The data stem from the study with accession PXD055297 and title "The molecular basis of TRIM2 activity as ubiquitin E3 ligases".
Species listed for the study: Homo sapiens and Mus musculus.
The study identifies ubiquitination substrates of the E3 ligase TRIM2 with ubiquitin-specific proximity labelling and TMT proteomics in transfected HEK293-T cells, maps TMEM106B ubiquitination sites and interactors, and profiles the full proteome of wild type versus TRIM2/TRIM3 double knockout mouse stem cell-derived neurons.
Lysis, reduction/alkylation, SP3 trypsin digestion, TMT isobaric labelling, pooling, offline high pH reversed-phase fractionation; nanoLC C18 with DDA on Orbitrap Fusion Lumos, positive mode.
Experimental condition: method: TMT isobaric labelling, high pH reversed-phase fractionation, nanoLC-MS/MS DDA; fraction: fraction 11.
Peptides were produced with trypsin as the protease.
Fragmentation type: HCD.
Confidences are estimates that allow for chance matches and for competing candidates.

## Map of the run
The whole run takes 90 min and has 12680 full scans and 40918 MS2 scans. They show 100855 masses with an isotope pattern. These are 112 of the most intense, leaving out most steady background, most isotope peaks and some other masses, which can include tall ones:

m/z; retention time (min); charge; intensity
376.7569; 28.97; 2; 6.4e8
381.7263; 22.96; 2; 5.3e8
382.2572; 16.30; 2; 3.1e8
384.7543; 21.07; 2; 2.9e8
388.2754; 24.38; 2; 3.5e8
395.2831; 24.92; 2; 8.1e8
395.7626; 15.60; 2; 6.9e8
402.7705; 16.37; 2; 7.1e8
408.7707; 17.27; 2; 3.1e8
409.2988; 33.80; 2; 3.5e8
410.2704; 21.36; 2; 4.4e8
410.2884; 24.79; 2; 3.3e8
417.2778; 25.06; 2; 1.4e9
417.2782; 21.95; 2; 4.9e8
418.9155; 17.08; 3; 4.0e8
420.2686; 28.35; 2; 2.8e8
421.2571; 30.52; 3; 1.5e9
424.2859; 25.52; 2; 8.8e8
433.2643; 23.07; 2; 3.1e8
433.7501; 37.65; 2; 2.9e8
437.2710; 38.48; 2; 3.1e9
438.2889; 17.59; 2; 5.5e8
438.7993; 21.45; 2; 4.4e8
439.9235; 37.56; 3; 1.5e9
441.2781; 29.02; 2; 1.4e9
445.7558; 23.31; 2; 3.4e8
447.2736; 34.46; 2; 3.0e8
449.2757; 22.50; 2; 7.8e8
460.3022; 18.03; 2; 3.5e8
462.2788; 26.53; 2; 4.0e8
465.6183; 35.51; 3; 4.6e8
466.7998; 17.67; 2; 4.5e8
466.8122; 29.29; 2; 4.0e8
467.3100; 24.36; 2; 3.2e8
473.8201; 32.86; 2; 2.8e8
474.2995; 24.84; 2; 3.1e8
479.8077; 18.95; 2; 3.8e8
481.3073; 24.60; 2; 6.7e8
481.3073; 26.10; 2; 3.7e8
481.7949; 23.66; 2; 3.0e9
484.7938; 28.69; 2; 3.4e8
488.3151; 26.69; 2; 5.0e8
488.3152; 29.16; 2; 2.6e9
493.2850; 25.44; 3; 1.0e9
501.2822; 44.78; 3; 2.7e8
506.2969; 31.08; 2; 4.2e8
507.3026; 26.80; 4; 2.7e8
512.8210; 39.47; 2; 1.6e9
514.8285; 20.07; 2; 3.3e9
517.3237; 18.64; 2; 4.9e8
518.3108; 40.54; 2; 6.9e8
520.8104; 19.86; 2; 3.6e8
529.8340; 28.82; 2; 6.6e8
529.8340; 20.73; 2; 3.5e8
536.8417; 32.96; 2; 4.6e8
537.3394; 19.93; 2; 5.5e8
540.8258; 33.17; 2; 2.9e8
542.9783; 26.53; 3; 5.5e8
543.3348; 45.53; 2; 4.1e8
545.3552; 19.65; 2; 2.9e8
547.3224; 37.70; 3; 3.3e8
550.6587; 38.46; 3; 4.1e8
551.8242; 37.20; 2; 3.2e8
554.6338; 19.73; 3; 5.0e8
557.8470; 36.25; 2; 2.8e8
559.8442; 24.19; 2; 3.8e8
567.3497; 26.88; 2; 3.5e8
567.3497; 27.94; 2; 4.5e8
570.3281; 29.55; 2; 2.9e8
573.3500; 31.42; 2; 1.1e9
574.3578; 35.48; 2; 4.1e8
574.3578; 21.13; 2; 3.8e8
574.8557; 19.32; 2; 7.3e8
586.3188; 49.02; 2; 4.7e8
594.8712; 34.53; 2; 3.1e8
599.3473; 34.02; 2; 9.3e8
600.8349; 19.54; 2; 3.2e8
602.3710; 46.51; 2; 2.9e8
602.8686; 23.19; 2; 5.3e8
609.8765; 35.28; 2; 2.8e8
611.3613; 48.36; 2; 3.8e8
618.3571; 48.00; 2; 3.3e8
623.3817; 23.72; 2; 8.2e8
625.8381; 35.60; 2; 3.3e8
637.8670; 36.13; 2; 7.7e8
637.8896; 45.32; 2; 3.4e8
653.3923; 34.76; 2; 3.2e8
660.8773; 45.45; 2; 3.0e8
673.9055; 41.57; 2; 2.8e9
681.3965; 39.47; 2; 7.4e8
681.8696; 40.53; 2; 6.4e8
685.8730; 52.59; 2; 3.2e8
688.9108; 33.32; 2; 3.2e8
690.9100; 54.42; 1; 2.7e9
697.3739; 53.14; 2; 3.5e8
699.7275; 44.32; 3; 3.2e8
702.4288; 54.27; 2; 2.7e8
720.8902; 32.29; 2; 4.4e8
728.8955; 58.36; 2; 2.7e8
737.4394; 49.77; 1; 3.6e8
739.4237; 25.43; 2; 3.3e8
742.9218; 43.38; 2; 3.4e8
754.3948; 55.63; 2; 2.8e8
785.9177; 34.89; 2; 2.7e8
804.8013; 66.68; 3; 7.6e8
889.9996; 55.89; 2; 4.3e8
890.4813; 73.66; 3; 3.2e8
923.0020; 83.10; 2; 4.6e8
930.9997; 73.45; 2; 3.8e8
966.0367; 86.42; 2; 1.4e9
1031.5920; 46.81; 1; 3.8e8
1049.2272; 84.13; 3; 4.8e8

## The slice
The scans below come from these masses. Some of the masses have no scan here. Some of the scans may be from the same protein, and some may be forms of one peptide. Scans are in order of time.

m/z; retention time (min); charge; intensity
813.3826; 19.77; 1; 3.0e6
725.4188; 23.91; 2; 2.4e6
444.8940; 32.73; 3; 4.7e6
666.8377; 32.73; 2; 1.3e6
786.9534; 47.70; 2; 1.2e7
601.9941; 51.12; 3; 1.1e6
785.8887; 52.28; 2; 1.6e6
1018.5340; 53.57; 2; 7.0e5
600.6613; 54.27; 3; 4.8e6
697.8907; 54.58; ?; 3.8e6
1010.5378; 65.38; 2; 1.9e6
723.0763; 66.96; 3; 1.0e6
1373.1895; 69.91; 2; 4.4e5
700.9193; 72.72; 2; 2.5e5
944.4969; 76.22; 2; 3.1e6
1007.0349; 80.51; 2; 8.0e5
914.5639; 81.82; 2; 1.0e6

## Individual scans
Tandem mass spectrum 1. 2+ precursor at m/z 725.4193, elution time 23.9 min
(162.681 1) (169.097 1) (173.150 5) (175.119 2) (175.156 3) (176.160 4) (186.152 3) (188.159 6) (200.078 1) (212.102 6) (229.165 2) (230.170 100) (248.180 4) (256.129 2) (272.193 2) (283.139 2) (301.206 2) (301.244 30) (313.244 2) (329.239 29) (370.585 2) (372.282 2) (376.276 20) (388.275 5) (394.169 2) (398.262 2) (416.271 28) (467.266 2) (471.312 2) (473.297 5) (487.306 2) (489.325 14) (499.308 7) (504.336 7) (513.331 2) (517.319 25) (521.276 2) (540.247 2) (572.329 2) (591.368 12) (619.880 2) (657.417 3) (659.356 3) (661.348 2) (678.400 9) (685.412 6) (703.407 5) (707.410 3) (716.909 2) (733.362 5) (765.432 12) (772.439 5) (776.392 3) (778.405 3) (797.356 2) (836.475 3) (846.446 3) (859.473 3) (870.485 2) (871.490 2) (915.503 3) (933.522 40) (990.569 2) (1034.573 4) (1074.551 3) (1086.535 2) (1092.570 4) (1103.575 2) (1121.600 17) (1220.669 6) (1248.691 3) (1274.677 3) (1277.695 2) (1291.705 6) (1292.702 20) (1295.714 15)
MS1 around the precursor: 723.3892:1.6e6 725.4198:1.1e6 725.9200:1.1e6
Assigned peaks:
y1 +K(tmt): 376.276
y2 +Q: 504.336
y3 +S: 591.368
y4 +S: 678.400
y5 +S: 765.432
y6 +A: 836.475
y7 +P: 933.522
y7^2: 467.266
y8 +T: 1034.573
y9 +S: 1121.600
b1 +(tmt)-V: 329.239
b2 +S: 416.271
b3 +T: 517.319
b5 +PA: 685.412
b6 +S: 772.439
b7 +S: 859.473
y2-NH3: 487.306
y7-H2O: 915.503
b2-H2O: 398.262
b3-H2O: 499.308
a1: 301.244
a2: 388.275
a3: 489.325
a5: 657.417
parent-NH3^2: 716.909
PA internal: 169.097
PAS internal: 256.129
whole tag: 230.170
Potential peptides:
  (tmt)-VSTPASSSQK(tmt) (very high, 99%)
Source protein: Vacuolar protein sorting-associated protein 72 homolog (Vps72, Q62481)

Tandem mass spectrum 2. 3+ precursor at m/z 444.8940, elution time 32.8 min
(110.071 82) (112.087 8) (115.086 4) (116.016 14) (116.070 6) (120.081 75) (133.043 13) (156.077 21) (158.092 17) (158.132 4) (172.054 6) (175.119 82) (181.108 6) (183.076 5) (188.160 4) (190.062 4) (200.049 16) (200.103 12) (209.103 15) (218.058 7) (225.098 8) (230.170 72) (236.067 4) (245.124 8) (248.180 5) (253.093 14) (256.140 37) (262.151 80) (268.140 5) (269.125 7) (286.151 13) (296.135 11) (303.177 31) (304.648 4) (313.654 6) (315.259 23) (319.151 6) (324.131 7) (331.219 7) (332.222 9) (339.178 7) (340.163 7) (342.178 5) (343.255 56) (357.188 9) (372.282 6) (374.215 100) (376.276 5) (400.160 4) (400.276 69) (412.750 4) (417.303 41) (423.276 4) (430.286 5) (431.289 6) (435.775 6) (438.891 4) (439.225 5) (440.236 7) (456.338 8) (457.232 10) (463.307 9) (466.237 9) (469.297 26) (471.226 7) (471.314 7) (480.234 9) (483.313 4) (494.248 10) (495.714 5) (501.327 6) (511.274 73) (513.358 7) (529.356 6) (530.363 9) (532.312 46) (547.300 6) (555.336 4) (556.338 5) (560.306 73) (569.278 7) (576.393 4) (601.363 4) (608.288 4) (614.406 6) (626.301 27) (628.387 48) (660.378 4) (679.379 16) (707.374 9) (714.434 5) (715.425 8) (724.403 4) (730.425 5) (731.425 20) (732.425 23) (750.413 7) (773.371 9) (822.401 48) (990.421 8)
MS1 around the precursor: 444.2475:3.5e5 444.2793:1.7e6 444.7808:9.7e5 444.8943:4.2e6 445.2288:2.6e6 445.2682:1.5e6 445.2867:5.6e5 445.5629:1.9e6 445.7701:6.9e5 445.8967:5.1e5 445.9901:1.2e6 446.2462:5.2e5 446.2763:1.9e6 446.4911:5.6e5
Assigned peaks:
y1 +R: 175.119
y2 +Q: 303.177
y3 +A: 374.215
y4 +H: 511.274
y4^2: 256.140
y5 +D: 626.301
y5^2: 313.654
y6 +F: 773.371
y8 +GC(cam): 990.421
y8^2: 495.714
b1 +(tmt)-L: 343.255
b2 +G: 400.276
b3 +C(cam): 560.306
b4 +F: 707.374
b5 +D: 822.401
b6^2 +H: 480.234
y1-NH3: 158.092
y2-NH3: 286.151
y3-NH3: 357.188
y4-NH3: 494.248
y5-H2O: 608.288
y5-H2O^2: 304.648
b6-H2O^2: 471.226
a1: 315.259
a2: 372.282
a3: 532.312
a4: 679.379
parent-H2O^3: 438.891
HA-CO internal: 181.108
AQ internal: 200.103
HA internal: 209.103
GC(cam) internal: 218.058
DH-CO internal: 225.098
DH internal: 253.093
DHA internal: 324.131
FDH internal: 400.160
imm H: 110.071
imm R-NH3: 112.087
imm F: 120.081
imm C(cam): 133.043
whole tag: 230.170
parent-H2O^3 M+1: 439.225
Potential peptides:
  (tmt)-LGC(cam)FDHAQR (very high, 99%)
Source protein: (E3-independent) E2 ubiquitin-conjugating enzyme UBE2O (Ube2o, Q6ZPJ3)

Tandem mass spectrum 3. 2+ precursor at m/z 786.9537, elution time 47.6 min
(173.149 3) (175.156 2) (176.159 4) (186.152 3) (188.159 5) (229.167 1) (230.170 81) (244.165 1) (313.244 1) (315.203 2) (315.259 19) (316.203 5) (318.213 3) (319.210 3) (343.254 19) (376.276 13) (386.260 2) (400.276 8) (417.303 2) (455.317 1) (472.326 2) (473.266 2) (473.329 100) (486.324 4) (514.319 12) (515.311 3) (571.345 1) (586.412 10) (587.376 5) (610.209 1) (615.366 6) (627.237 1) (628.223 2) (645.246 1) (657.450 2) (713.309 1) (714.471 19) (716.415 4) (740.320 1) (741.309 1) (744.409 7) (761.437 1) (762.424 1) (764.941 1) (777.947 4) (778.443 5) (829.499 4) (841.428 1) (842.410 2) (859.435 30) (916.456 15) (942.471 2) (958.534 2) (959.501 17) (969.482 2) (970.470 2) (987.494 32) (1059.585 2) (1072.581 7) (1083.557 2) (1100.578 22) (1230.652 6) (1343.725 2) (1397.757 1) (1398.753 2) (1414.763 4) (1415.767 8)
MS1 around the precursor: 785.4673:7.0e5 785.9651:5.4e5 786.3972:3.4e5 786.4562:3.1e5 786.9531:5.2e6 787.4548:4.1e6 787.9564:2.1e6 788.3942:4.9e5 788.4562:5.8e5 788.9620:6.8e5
Assigned peaks:
y1 +K(tmt): 376.276
y2 +P: 473.329
y3 +L: 586.412
y4 +A: 657.450
y5 +G: 714.471
y6 +D: 829.499
y7 +E: 958.534
y8 +T: 1059.585
y10 +GN: 1230.652
b1 +(tmt)-I: 343.254
b2 +G: 400.276
b3 +N: 514.319
b4 +T: 615.366
b5 +E: 744.409
b6 +D: 859.435
b7 +G: 916.456
b8 +A: 987.494
b9 +L: 1100.578
y2-H2O: 455.317
b6-H2O: 841.428
b6-NH3: 842.410
b8-H2O: 969.482
b8-NH3: 970.470
b9-NH3: 1083.557
a1: 315.259
a3: 486.324
a5: 716.415
a8: 959.501
a9: 1072.581
parent-H2O^2: 777.947
parent-NH3^2: 778.443
whole tag: 230.170
Potential peptides:
  (tmt)-IGNTEDGALPK(tmt) (very high, 99%)
Source protein: (E3-independent) E2 ubiquitin-conjugating enzyme UBE2O (Ube2o, Q6ZPJ3)

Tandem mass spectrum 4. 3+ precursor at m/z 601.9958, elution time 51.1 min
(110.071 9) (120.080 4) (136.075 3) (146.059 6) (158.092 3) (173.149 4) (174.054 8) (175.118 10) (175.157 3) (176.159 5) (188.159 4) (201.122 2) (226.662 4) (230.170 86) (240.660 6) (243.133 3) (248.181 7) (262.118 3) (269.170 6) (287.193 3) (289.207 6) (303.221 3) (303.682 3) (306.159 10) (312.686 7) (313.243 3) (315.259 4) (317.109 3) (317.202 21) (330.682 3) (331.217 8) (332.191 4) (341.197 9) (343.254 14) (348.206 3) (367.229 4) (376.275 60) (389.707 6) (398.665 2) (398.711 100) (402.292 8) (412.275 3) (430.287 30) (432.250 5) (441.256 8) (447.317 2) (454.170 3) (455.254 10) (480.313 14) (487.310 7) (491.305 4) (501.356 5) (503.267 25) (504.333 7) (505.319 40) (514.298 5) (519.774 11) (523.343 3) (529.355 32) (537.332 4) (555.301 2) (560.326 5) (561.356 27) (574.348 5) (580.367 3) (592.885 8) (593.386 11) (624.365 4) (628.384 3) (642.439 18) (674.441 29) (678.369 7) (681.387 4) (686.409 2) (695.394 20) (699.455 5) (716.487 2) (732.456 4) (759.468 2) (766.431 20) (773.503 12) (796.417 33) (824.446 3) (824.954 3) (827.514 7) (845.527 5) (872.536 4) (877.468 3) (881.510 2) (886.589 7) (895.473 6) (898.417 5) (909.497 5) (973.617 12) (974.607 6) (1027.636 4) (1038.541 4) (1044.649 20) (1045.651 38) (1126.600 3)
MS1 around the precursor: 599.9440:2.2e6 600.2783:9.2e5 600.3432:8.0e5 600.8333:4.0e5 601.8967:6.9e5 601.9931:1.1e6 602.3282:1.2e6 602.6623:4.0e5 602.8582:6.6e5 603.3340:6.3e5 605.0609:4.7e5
Assigned peaks:
y1 +K(tmt): 376.275
y2 +E: 505.319
y3 +W(kyn): 695.394
y4 +A: 766.431
y5 +E: 895.473
b1 +(tmt)-L: 343.254
b2 +H: 480.313
b2^2: 240.660
b3 +G: 537.332
b3^2: 269.170
b4 +S: 624.365
b4^2: 312.686
b5 +G: 681.387
b5^2: 341.197
b6 +D: 796.417
b6^2: 398.711
b7 +L: 909.497
b7^2: 455.254
b8 +E: 1038.541
b8^2: 519.774
y2-H2O: 487.310
y3-NH3: 678.369
y5-H2O: 877.468
b4-H2O^2: 303.682
b5-H2O^2: 332.191
b6-H2O^2: 389.707
a1: 315.259
LE internal: 243.133
AW(kyn) internal: 262.118
GSGD internal: 317.109
imm H: 110.071
whole tag: 230.170
Potential peptides:
  (tmt)-LHGSGDLEAW(kyn)EK(tmt) (high, 90%)
Source protein: Cytosol aminopeptidase (Lap3, Q9CPY7)

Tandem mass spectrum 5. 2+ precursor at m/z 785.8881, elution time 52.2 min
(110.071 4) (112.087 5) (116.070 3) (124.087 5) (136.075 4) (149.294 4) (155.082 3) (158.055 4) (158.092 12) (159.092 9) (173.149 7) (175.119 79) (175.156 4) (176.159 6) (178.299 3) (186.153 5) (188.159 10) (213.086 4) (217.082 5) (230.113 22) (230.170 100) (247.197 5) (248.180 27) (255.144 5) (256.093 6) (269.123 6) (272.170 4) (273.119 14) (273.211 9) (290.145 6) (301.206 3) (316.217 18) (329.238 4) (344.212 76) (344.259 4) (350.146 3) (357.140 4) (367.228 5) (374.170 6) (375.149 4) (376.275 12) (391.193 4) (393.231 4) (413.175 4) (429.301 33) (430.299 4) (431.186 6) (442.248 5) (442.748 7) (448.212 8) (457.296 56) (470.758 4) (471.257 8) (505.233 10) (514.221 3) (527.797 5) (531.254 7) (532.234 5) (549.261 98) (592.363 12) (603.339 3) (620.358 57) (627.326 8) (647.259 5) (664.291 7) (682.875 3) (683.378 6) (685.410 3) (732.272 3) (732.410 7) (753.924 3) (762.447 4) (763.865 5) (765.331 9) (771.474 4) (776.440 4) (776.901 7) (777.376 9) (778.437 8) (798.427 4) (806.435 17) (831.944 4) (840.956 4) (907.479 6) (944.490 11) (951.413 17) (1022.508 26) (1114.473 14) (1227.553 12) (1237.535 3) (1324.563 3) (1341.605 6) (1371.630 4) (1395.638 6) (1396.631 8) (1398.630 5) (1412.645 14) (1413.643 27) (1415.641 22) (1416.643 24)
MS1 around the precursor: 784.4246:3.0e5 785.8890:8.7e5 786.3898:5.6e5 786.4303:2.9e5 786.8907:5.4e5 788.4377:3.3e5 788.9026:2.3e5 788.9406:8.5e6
Assigned peaks:
y1 +R: 175.119
y2 +D: 290.145
y3 +T: 391.193
y4 +G: 448.212
y5 +T: 549.261
y6 +D: 664.291
y7 +T: 765.331
y8 +W: 951.413
y9 +Y: 1114.473
y10 +L: 1227.553
b1 +(tmt)-N: 344.212
b2 +L: 457.296
b3 +Y: 620.358
b4 +W: 806.435
b5 +T: 907.479
b6 +D: 1022.508
b10: 1396.631
y1-NH3: 158.092
y2-NH3: 273.119
y3-NH3: 374.170
y4-NH3: 431.186
y5-H2O: 531.254
y5-NH3: 532.234
y6-NH3: 647.259
b3-NH3: 603.339
a1: 316.217
a2: 429.301
a3: 592.363
a4: 778.437
parent-NH3^2: 777.376
TD internal: 217.082
YW internal: 350.146
TDTG internal: 375.149
imm R-NH3: 112.087
imm Y: 136.075
imm W: 159.092
whole tag: 230.170
Potential peptides:
  (tmt)-NLYWTDTGTDR (very high, 99%)
Source protein: Low-density lipoprotein receptor-related protein 5 (Lrp5, Q91VN0) (or a close relative)

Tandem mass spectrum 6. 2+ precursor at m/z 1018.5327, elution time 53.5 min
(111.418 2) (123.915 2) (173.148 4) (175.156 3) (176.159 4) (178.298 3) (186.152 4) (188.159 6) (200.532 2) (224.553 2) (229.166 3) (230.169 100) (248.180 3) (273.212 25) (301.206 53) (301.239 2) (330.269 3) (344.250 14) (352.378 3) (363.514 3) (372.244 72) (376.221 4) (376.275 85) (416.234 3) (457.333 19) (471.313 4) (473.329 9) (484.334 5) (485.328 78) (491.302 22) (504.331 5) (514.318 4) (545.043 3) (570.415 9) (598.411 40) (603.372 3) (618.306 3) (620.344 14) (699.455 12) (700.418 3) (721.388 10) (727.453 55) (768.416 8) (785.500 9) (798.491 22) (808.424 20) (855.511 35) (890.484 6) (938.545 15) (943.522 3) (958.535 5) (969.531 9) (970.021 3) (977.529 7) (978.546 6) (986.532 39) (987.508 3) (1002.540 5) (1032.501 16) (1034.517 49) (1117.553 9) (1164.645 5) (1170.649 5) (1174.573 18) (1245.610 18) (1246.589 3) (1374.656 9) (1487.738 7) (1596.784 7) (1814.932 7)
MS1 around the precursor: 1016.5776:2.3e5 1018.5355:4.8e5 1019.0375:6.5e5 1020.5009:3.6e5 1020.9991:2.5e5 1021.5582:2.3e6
Assigned peaks:
y1 +K(tmt): 376.275
y2 +D: 491.302
y3 +E: 620.344
y4 +T: 721.388
y5 +S: 808.424
y7 +PE: 1034.517
b1 +(tmt)-A: 301.206
b2 +A: 372.244
b3 +L: 485.328
b4 +L: 598.411
b5 +E: 727.453
b6 +A: 798.491
b7 +G: 855.511
b8 +M(ox): 1002.540
y8-CH4SO: 1117.553
y9-CH4SO: 1174.573
y10-CH4SO: 1245.610
y11-CH4SO: 1374.656
y12-CH4SO: 1487.738
b8-CH4SO: 938.545
b10-CH4SO: 1164.645
b14-CH4SO: 1596.784
a1: 273.212
a2: 344.250
a3: 457.333
a4: 570.415
a5: 699.455
parent-CH4SO^2: 986.532
whole tag: 230.169
Potential peptides:
  (tmt)-AALLEAGM(ox)PESTEDK(tmt) (very high, 99%)
Source protein: (E3-independent) E2 ubiquitin-conjugating enzyme UBE2O (Ube2o, Q6ZPJ3)

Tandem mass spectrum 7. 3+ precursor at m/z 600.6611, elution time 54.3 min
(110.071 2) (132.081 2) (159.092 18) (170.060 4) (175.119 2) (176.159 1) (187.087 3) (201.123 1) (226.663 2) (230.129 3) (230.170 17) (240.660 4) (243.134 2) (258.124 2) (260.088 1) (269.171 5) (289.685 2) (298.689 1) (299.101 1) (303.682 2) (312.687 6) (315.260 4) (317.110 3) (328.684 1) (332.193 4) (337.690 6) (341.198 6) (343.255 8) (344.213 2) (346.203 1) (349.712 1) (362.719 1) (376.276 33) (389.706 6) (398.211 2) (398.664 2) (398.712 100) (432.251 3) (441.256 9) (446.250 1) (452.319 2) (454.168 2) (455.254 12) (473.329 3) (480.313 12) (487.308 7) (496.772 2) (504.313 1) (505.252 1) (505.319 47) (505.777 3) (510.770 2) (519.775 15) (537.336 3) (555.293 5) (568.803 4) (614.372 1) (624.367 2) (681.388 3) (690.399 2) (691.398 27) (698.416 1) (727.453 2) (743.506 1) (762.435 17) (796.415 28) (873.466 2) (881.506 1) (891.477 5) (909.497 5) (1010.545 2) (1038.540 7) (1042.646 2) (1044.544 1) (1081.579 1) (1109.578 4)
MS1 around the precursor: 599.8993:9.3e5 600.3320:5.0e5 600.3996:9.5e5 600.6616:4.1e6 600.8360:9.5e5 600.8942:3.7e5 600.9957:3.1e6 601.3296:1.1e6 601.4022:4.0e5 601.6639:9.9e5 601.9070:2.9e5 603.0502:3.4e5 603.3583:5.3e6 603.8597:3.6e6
Relative to scan 4, this peptide measures about 4.00 Da lighter. The peaks in common include that scan's b6, b6^2, b7, b7^2, b8, b8^2, y1 and y2. Shifted by that mass: that scan's y3 to 691.398, y4 to 762.435, y5 to 891.477.
Assigned peaks:
y1 +K(tmt): 376.276
y2 +E: 505.319
y3 +W: 691.398
y3^2: 346.203
y4 +A: 762.435
y5 +E: 891.477
b1 +(tmt)-L: 343.255
b2 +H: 480.313
b2^2: 240.660
b3 +G: 537.336
b3^2: 269.171
b4 +S: 624.367
b4^2: 312.687
b5 +G: 681.388
b5^2: 341.198
b6 +D: 796.415
b6^2: 398.712
b7 +L: 909.497
b7^2: 455.254
b8 +E: 1038.540
b8^2: 519.775
b9 +A: 1109.578
b9^2: 555.293
y2-H2O: 487.308
y3-NH3^2: 337.690
y5-H2O: 873.466
b4-H2O^2: 303.682
b5-H2O^2: 332.193
b6-H2O^2: 389.706
b8-H2O^2: 510.770
a1: 315.260
a2: 452.319
a7: 881.506
a8: 1010.545
a9: 1081.579
AW-CO internal: 230.129
LE internal: 243.134
AW internal: 258.124
SGD internal: 260.088
GSGD internal: 317.110
imm H: 110.071
imm W: 159.092
whole tag: 230.170
Potential peptides:
  (tmt)-LHGSGDLEAWEK(tmt) (very high, 99%)
Source protein: Cytosol aminopeptidase (Lap3, Q9CPY7)

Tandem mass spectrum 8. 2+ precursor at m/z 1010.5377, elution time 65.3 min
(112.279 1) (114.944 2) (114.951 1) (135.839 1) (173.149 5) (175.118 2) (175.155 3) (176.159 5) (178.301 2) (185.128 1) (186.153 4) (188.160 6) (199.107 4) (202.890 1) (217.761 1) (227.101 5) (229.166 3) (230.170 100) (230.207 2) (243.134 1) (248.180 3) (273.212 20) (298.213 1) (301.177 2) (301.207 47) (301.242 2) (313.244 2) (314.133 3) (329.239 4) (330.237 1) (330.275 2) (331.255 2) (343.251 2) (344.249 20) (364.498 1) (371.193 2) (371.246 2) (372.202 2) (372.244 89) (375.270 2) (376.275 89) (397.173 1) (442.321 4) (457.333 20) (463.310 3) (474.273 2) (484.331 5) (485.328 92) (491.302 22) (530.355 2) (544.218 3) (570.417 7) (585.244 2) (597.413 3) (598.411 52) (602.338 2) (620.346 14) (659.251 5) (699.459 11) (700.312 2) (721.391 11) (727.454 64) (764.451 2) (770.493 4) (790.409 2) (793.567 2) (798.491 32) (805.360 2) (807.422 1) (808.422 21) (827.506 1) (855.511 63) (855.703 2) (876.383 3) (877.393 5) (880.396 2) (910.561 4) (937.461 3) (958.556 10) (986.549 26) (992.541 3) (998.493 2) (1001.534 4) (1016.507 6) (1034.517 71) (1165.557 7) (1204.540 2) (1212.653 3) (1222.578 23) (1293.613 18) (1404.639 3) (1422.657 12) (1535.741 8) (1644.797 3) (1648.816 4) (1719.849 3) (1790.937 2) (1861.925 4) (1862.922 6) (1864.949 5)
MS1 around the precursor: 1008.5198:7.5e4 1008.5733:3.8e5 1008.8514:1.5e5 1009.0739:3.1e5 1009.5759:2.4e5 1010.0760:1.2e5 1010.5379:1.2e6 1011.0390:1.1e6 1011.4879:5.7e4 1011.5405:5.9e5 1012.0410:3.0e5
Compared with scan 6, the neutral mass is about 15.99 Da lighter. Shared peaks include scan 6's b6, b7, y1, y2, y3, y4, y5 and y7. Shifted by that mass: that scan's b8 to 986.549.
Assigned peaks:
y1 +K(tmt): 376.275
y2 +D: 491.302
y3 +E: 620.346
y4 +T: 721.391
y5 +S: 808.422
y6 +E: 937.461
y7 +P: 1034.517
y8 +M: 1165.557
y9 +G: 1222.578
y10 +A: 1293.613
y11 +E: 1422.657
y12 +L: 1535.741
y13 +L: 1648.816
y14 +A: 1719.849
b1 +(tmt)-A: 301.207
b2 +A: 372.244
b3 +L: 485.328
b4 +L: 598.411
b5 +E: 727.454
b6 +A: 798.491
b7 +G: 855.511
b8 +M: 986.549
b10 +PE: 1212.653
b14: 1644.797
y2-NH3: 474.273
y3-H2O: 602.338
y5-H2O: 790.409
y7-H2O: 1016.507
y11-H2O: 1404.639
a1: 273.212
a2: 344.249
a3: 457.333
a4: 570.417
a5: 699.459
a6: 770.493
a8: 958.556
parent-H2O^2: 1001.534
AL internal: 185.128
PE-CO internal: 199.107
PE internal: 227.101
LE internal: 243.134
ALL internal: 298.213
PES internal: 314.133
LEAG internal: 371.193
PESTED internal: 659.251
whole tag: 230.170
Potential peptides:
  (tmt)-AALLEAGMPESTEDK(tmt) (very high, 99%)
Source protein: (E3-independent) E2 ubiquitin-conjugating enzyme UBE2O (Ube2o, Q6ZPJ3)

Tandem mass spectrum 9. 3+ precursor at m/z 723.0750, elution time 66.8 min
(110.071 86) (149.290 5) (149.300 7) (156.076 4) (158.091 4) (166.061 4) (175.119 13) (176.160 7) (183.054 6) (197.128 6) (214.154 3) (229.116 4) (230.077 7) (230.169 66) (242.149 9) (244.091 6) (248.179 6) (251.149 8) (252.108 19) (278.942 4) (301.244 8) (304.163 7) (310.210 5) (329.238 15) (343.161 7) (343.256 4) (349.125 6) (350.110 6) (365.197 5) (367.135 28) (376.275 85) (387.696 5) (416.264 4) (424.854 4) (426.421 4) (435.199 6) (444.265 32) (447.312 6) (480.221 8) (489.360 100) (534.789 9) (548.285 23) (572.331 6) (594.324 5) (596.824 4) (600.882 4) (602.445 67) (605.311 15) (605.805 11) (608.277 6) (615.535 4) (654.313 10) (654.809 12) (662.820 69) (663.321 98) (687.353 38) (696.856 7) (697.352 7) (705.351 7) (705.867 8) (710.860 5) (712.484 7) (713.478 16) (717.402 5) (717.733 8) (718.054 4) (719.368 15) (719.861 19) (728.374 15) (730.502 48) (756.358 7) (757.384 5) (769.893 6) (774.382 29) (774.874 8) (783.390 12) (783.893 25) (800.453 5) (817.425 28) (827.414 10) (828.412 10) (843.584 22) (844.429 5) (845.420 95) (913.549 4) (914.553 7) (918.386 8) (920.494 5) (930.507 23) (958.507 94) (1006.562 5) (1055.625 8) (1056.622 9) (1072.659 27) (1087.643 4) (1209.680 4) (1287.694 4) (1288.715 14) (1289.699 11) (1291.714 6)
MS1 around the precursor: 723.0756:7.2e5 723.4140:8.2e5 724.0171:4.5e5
Assigned peaks:
y1 +K(tmt): 376.275
y2 +L: 489.360
y3 +I: 602.445
y4 +Q: 730.502
y5 +L: 843.584
y7 +ND: 1072.659
b1 +(tmt)-V: 329.238
b2 +D: 444.265
b4 +QD: 687.353
b5 +S: 774.382
b6 +A: 845.420
b7 +L: 958.507
b8^2 +H: 548.285
b9^2 +N: 605.311
b10^2 +D: 662.820
b11^2 +L: 719.368
b12^2 +Q: 783.390
y4-NH3: 713.478
y7-NH3: 1055.625
b6-H2O: 827.414
b10-NH3^2: 654.313
b12-NH3^2: 774.874
a1: 301.244
a6: 817.425
a7: 930.507
parent-NH3^3: 717.402
LQ-CO internal: 214.154
DL internal: 229.116
ND internal: 230.077
LQ internal: 242.149
DQ internal: 244.091
LH internal: 251.149
HN internal: 252.108
NDL internal: 343.161
HND internal: 367.135
LHND internal: 480.221
imm H: 110.071
whole tag: 230.169
b10-NH3^2 M+1: 654.809
b10^2 M+1: 663.321
parent-NH3^3 M+1: 717.733
b6-H2O M+1: 828.412
y7-NH3 M+1: 1056.622
Potential peptides:
  (tmt)-VDQDSALHNDLQILK(tmt) (very high, 99%)
Source protein: Ubiquitin-conjugating enzyme E2 Q1 (Ube2q1, Q7TSS2)

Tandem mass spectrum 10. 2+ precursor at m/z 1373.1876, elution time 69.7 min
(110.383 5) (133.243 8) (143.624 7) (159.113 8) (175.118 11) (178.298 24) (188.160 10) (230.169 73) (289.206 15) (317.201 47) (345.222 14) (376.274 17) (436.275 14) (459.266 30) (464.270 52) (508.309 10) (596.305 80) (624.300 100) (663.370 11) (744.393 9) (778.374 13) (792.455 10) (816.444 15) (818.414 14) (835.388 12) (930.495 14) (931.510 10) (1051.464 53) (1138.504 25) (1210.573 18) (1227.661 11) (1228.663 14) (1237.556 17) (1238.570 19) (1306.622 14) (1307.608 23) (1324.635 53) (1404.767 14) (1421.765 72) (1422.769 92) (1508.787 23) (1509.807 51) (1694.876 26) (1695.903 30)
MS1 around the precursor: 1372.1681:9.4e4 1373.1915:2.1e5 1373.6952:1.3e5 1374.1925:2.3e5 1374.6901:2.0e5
Assigned peaks:
y1 +R: 175.118
y3 +LG: 345.222
y4 +N: 459.266
y8: 930.495
y11 +PSI: 1227.661
y13 +PP: 1421.765
y14 +S: 1508.787
y16 +SV: 1694.876
b1 +(tmt)-S: 317.201
b2 +F: 464.270
b3 +C(cam): 624.300
b5 +PG: 778.374
b6 +G: 835.388
b8 +TD: 1051.464
b9 +S: 1138.504
b10 +V: 1237.556
y13-NH3: 1404.767
a1: 289.206
a2: 436.275
a3: 596.305
PPSII internal: 508.309
whole tag: 230.169
y11 M+1: 1228.663
b10 M+1: 1238.570
y13 M+1: 1422.769
Potential peptides:
  (tmt)-SFC(cam)PGGTDSVSPPPSIITQENLGR (very high, 99%)
Source protein: (E3-independent) E2 ubiquitin-conjugating enzyme UBE2O (Ube2o, Q6ZPJ3)

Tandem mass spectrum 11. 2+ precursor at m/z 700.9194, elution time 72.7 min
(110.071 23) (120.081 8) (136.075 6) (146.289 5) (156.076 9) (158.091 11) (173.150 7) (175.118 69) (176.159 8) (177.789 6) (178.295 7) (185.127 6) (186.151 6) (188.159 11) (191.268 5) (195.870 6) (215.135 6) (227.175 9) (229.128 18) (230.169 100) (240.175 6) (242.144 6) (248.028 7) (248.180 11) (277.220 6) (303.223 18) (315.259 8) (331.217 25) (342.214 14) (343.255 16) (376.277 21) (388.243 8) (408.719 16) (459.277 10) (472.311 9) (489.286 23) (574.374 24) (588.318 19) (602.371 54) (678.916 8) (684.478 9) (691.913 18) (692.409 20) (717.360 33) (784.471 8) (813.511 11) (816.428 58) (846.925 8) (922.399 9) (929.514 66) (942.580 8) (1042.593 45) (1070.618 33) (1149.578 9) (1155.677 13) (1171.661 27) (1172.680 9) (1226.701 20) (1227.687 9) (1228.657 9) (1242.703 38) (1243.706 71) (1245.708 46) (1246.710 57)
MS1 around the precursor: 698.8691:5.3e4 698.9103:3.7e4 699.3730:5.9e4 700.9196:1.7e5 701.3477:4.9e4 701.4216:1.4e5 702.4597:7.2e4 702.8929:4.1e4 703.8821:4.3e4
Assigned peaks:
y1 +R: 175.118
y6: 684.478
y7 +E: 813.511
y10 +GAE: 1070.618
b1 +(tmt)-T: 331.217
b2 +G: 388.243
b3 +A: 459.277
b4 +E: 588.318
b5 +E: 717.360
b6 +V: 816.428
b7 +L: 929.514
b8 +L: 1042.593
b9 +L: 1155.677
b10 +A: 1226.701
y1-NH3: 158.091
y2-NH3: 229.128
y3-NH3: 342.214
a1: 303.223
parent-H2O^2: 691.913
parent-NH3^2: 692.409
LA internal: 185.127
LL internal: 227.175
whole tag: 230.169
Potential peptides:
  (tmt)-TGAEEVLLLAR (very high, 99%)
Source protein: Low-density lipoprotein receptor-related protein 5 (Lrp5, Q91VN0)

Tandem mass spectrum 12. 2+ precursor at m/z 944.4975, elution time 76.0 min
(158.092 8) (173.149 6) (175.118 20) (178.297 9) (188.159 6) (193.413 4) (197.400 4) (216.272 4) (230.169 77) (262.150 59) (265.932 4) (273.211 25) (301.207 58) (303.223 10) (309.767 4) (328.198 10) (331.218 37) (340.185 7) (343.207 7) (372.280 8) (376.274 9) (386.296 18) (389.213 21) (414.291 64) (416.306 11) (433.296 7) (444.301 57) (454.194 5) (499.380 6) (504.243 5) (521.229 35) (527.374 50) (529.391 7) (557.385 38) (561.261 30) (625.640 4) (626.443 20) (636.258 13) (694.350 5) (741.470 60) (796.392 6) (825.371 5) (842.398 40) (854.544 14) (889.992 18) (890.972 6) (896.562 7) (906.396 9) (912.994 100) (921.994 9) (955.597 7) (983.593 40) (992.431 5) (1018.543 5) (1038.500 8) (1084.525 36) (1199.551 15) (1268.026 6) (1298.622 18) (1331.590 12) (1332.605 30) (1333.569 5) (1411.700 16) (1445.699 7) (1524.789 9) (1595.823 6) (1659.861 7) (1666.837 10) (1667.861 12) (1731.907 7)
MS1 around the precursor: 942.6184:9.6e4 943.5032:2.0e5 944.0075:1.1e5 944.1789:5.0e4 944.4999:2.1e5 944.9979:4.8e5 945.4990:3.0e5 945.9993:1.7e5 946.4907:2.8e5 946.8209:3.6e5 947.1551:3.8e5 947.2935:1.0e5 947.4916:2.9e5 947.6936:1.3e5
Assigned peaks:
y1 +R: 175.118
y2 +S: 262.150
y5 +GSD: 521.229
y6 +D: 636.258
y9 +LQD: 992.431
y12 +PLE: 1331.590
b1 +(tmt)-T: 331.218
b2 +L: 444.301
b3 +L: 557.385
b6 +PLE: 896.562
y1-NH3: 158.092
a1: 303.223
a2: 416.306
a3: 529.391
PLE internal: 340.185
whole tag: 230.169
Potential peptides:
  (tmt)-TLLPLELQDDGSDSR (very high, 99%)
Source protein: Vacuolar protein sorting-associated protein 72 homolog (Vps72, Q62481)

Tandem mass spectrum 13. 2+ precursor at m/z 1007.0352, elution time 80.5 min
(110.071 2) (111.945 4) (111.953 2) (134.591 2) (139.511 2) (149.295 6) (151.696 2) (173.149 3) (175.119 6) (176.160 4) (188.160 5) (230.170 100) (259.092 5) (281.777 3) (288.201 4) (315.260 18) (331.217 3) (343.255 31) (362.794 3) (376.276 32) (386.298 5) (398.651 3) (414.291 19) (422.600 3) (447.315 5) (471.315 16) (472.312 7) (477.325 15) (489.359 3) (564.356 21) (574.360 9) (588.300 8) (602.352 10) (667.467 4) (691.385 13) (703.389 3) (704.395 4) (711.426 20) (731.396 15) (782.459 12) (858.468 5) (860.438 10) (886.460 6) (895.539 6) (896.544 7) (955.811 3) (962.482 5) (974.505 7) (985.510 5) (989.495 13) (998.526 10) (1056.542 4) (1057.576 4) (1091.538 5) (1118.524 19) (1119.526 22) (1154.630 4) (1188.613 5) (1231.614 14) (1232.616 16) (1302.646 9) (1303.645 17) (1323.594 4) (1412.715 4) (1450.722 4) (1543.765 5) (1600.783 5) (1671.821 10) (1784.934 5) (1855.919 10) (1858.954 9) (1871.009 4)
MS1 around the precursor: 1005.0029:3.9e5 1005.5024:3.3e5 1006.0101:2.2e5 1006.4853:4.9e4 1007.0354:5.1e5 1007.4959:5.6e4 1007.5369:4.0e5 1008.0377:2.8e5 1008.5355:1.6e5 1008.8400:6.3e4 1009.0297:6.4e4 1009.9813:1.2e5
Assigned peaks:
y1 +K(tmt): 376.276
y2 +T: 477.325
y3 +S: 564.356
y4 +F: 711.426
y5 +A: 782.459
y6 +L: 895.539
b1 +(tmt)-L: 343.255
b2 +A: 414.291
b3 +G: 471.315
b4 +M: 602.352
b5 +E: 731.396
b6 +E: 860.438
b8 +EE: 1118.524
b9 +L: 1231.614
b10 +A: 1302.646
a1: 315.260
a2: 386.298
a4: 574.360
parent-NH3^2: 998.526
EE internal: 259.092
whole tag: 230.170
y6 M+1: 896.544
b8 M+1: 1119.526
b9 M+1: 1232.616
Potential peptides:
  (tmt)-LAGMEEEELAFSTK(tmt) (very high, 99%)
Source protein: General transcription and DNA repair factor IIH helicase/translocase subunit XPB (Ercc3, P49135)

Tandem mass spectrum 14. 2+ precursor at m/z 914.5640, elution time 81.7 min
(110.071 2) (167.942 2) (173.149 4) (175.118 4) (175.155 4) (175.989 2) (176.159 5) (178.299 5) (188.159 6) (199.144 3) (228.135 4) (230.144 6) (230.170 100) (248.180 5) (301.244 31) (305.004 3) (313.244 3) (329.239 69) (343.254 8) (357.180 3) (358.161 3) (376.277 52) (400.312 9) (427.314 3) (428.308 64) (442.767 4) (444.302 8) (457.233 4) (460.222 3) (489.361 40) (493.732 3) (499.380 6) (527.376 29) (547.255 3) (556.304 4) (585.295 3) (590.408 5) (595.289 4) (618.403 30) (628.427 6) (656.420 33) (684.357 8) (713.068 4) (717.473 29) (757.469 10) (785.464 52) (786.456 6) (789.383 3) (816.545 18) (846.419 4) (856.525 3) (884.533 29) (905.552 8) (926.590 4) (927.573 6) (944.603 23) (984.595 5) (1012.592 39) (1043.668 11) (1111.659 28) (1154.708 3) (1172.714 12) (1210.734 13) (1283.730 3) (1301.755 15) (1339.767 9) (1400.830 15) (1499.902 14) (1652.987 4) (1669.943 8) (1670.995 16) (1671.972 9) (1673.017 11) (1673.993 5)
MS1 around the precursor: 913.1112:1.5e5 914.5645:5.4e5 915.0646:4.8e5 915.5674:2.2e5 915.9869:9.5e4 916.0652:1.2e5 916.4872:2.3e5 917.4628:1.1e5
Assigned peaks:
y1 +K(tmt): 376.277
y2 +L: 489.361
y3 +E: 618.403
y4 +V: 717.473
y5 +V: 816.545
y6 +Q: 944.603
y7 +V: 1043.668
y8 +E: 1172.714
y9 +E: 1301.755
y10 +V: 1400.830
y11 +V: 1499.902
b1 +(tmt)-V: 329.239
b2 +V: 428.308
b3 +V: 527.376
b4 +E: 656.420
b5 +E: 785.464
b6 +V: 884.533
b7 +Q: 1012.592
b8 +V: 1111.659
b9 +V: 1210.734
b10 +E: 1339.767
y6-H2O: 926.590
y6-NH3: 927.573
y8-H2O: 1154.708
a1: 301.244
a2: 400.312
a3: 499.380
a4: 628.427
a5: 757.469
a7: 984.595
parent-H2O^2: 905.552
VV internal: 199.144
VQ internal: 228.135
EVQ internal: 357.180
VEE internal: 358.161
VVEE internal: 457.233
whole tag: 230.170
Potential peptides:
  (tmt)-VVVEEVQVVELK(tmt) (very high, 99%)
Source protein: (E3-independent) E2 ubiquitin-conjugating enzyme UBE2O (Ube2o, Q6ZPJ3)

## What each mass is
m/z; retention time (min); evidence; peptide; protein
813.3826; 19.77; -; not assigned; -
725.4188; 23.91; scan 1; (tmt)-VSTPASSSQK(tmt); Vps72
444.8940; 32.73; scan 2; (tmt)-LGC(cam)FDHAQR; Ube2o
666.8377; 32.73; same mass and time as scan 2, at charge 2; (tmt)-LGC(cam)FDHAQR; Ube2o
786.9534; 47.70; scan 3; (tmt)-IGNTEDGALPK(tmt); Ube2o
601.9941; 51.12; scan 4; (tmt)-LHGSGDLEAW(kyn)EK(tmt); Lap3
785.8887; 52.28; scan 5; (tmt)-NLYWTDTGTDR; Lrp5 (or a close relative)
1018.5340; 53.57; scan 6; (tmt)-AALLEAGM(ox)PESTEDK(tmt); Ube2o
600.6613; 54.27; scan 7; (tmt)-LHGSGDLEAWEK(tmt); Lap3
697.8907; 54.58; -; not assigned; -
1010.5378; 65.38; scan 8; (tmt)-AALLEAGMPESTEDK(tmt); Ube2o
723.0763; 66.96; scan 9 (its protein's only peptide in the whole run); (tmt)-VDQDSALHNDLQILK(tmt); Ube2q1 (rests on one peptide)
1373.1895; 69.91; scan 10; (tmt)-SFC(cam)PGGTDSVSPPPSIITQENLGR; Ube2o
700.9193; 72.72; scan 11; (tmt)-TGAEEVLLLAR; Lrp5
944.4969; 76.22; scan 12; (tmt)-TLLPLELQDDGSDSR; Vps72
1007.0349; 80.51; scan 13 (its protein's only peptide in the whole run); (tmt)-LAGMEEEELAFSTK(tmt); Ercc3 (rests on one peptide)
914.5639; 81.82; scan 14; (tmt)-VVVEEVQVVELK(tmt); Ube2o

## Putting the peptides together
- Scans 1 and 12: 2 peptides of Vacuolar protein sorting-associated protein 72 homolog (Vps72, Q62481). These scans cover residues 101-110 and 116-130 of its 368 residues.
- Scans 2, 3, 6, 8, 10 and 14: 5 peptides of (E3-independent) E2 ubiquitin-conjugating enzyme UBE2O (Ube2o, Q6ZPJ3). These scans cover residues 289-300, 307-330, 334-342, 657-667 and 1274-1288 of its 1288 residues.
- Scans 5 and 11: 2 peptides of Low-density lipoprotein receptor-related protein 5 (Lrp5, Q91VN0). These scans cover residues 337-347 and 428-438 of its 1614 residues. 1 of the peptides could also come from a close relative.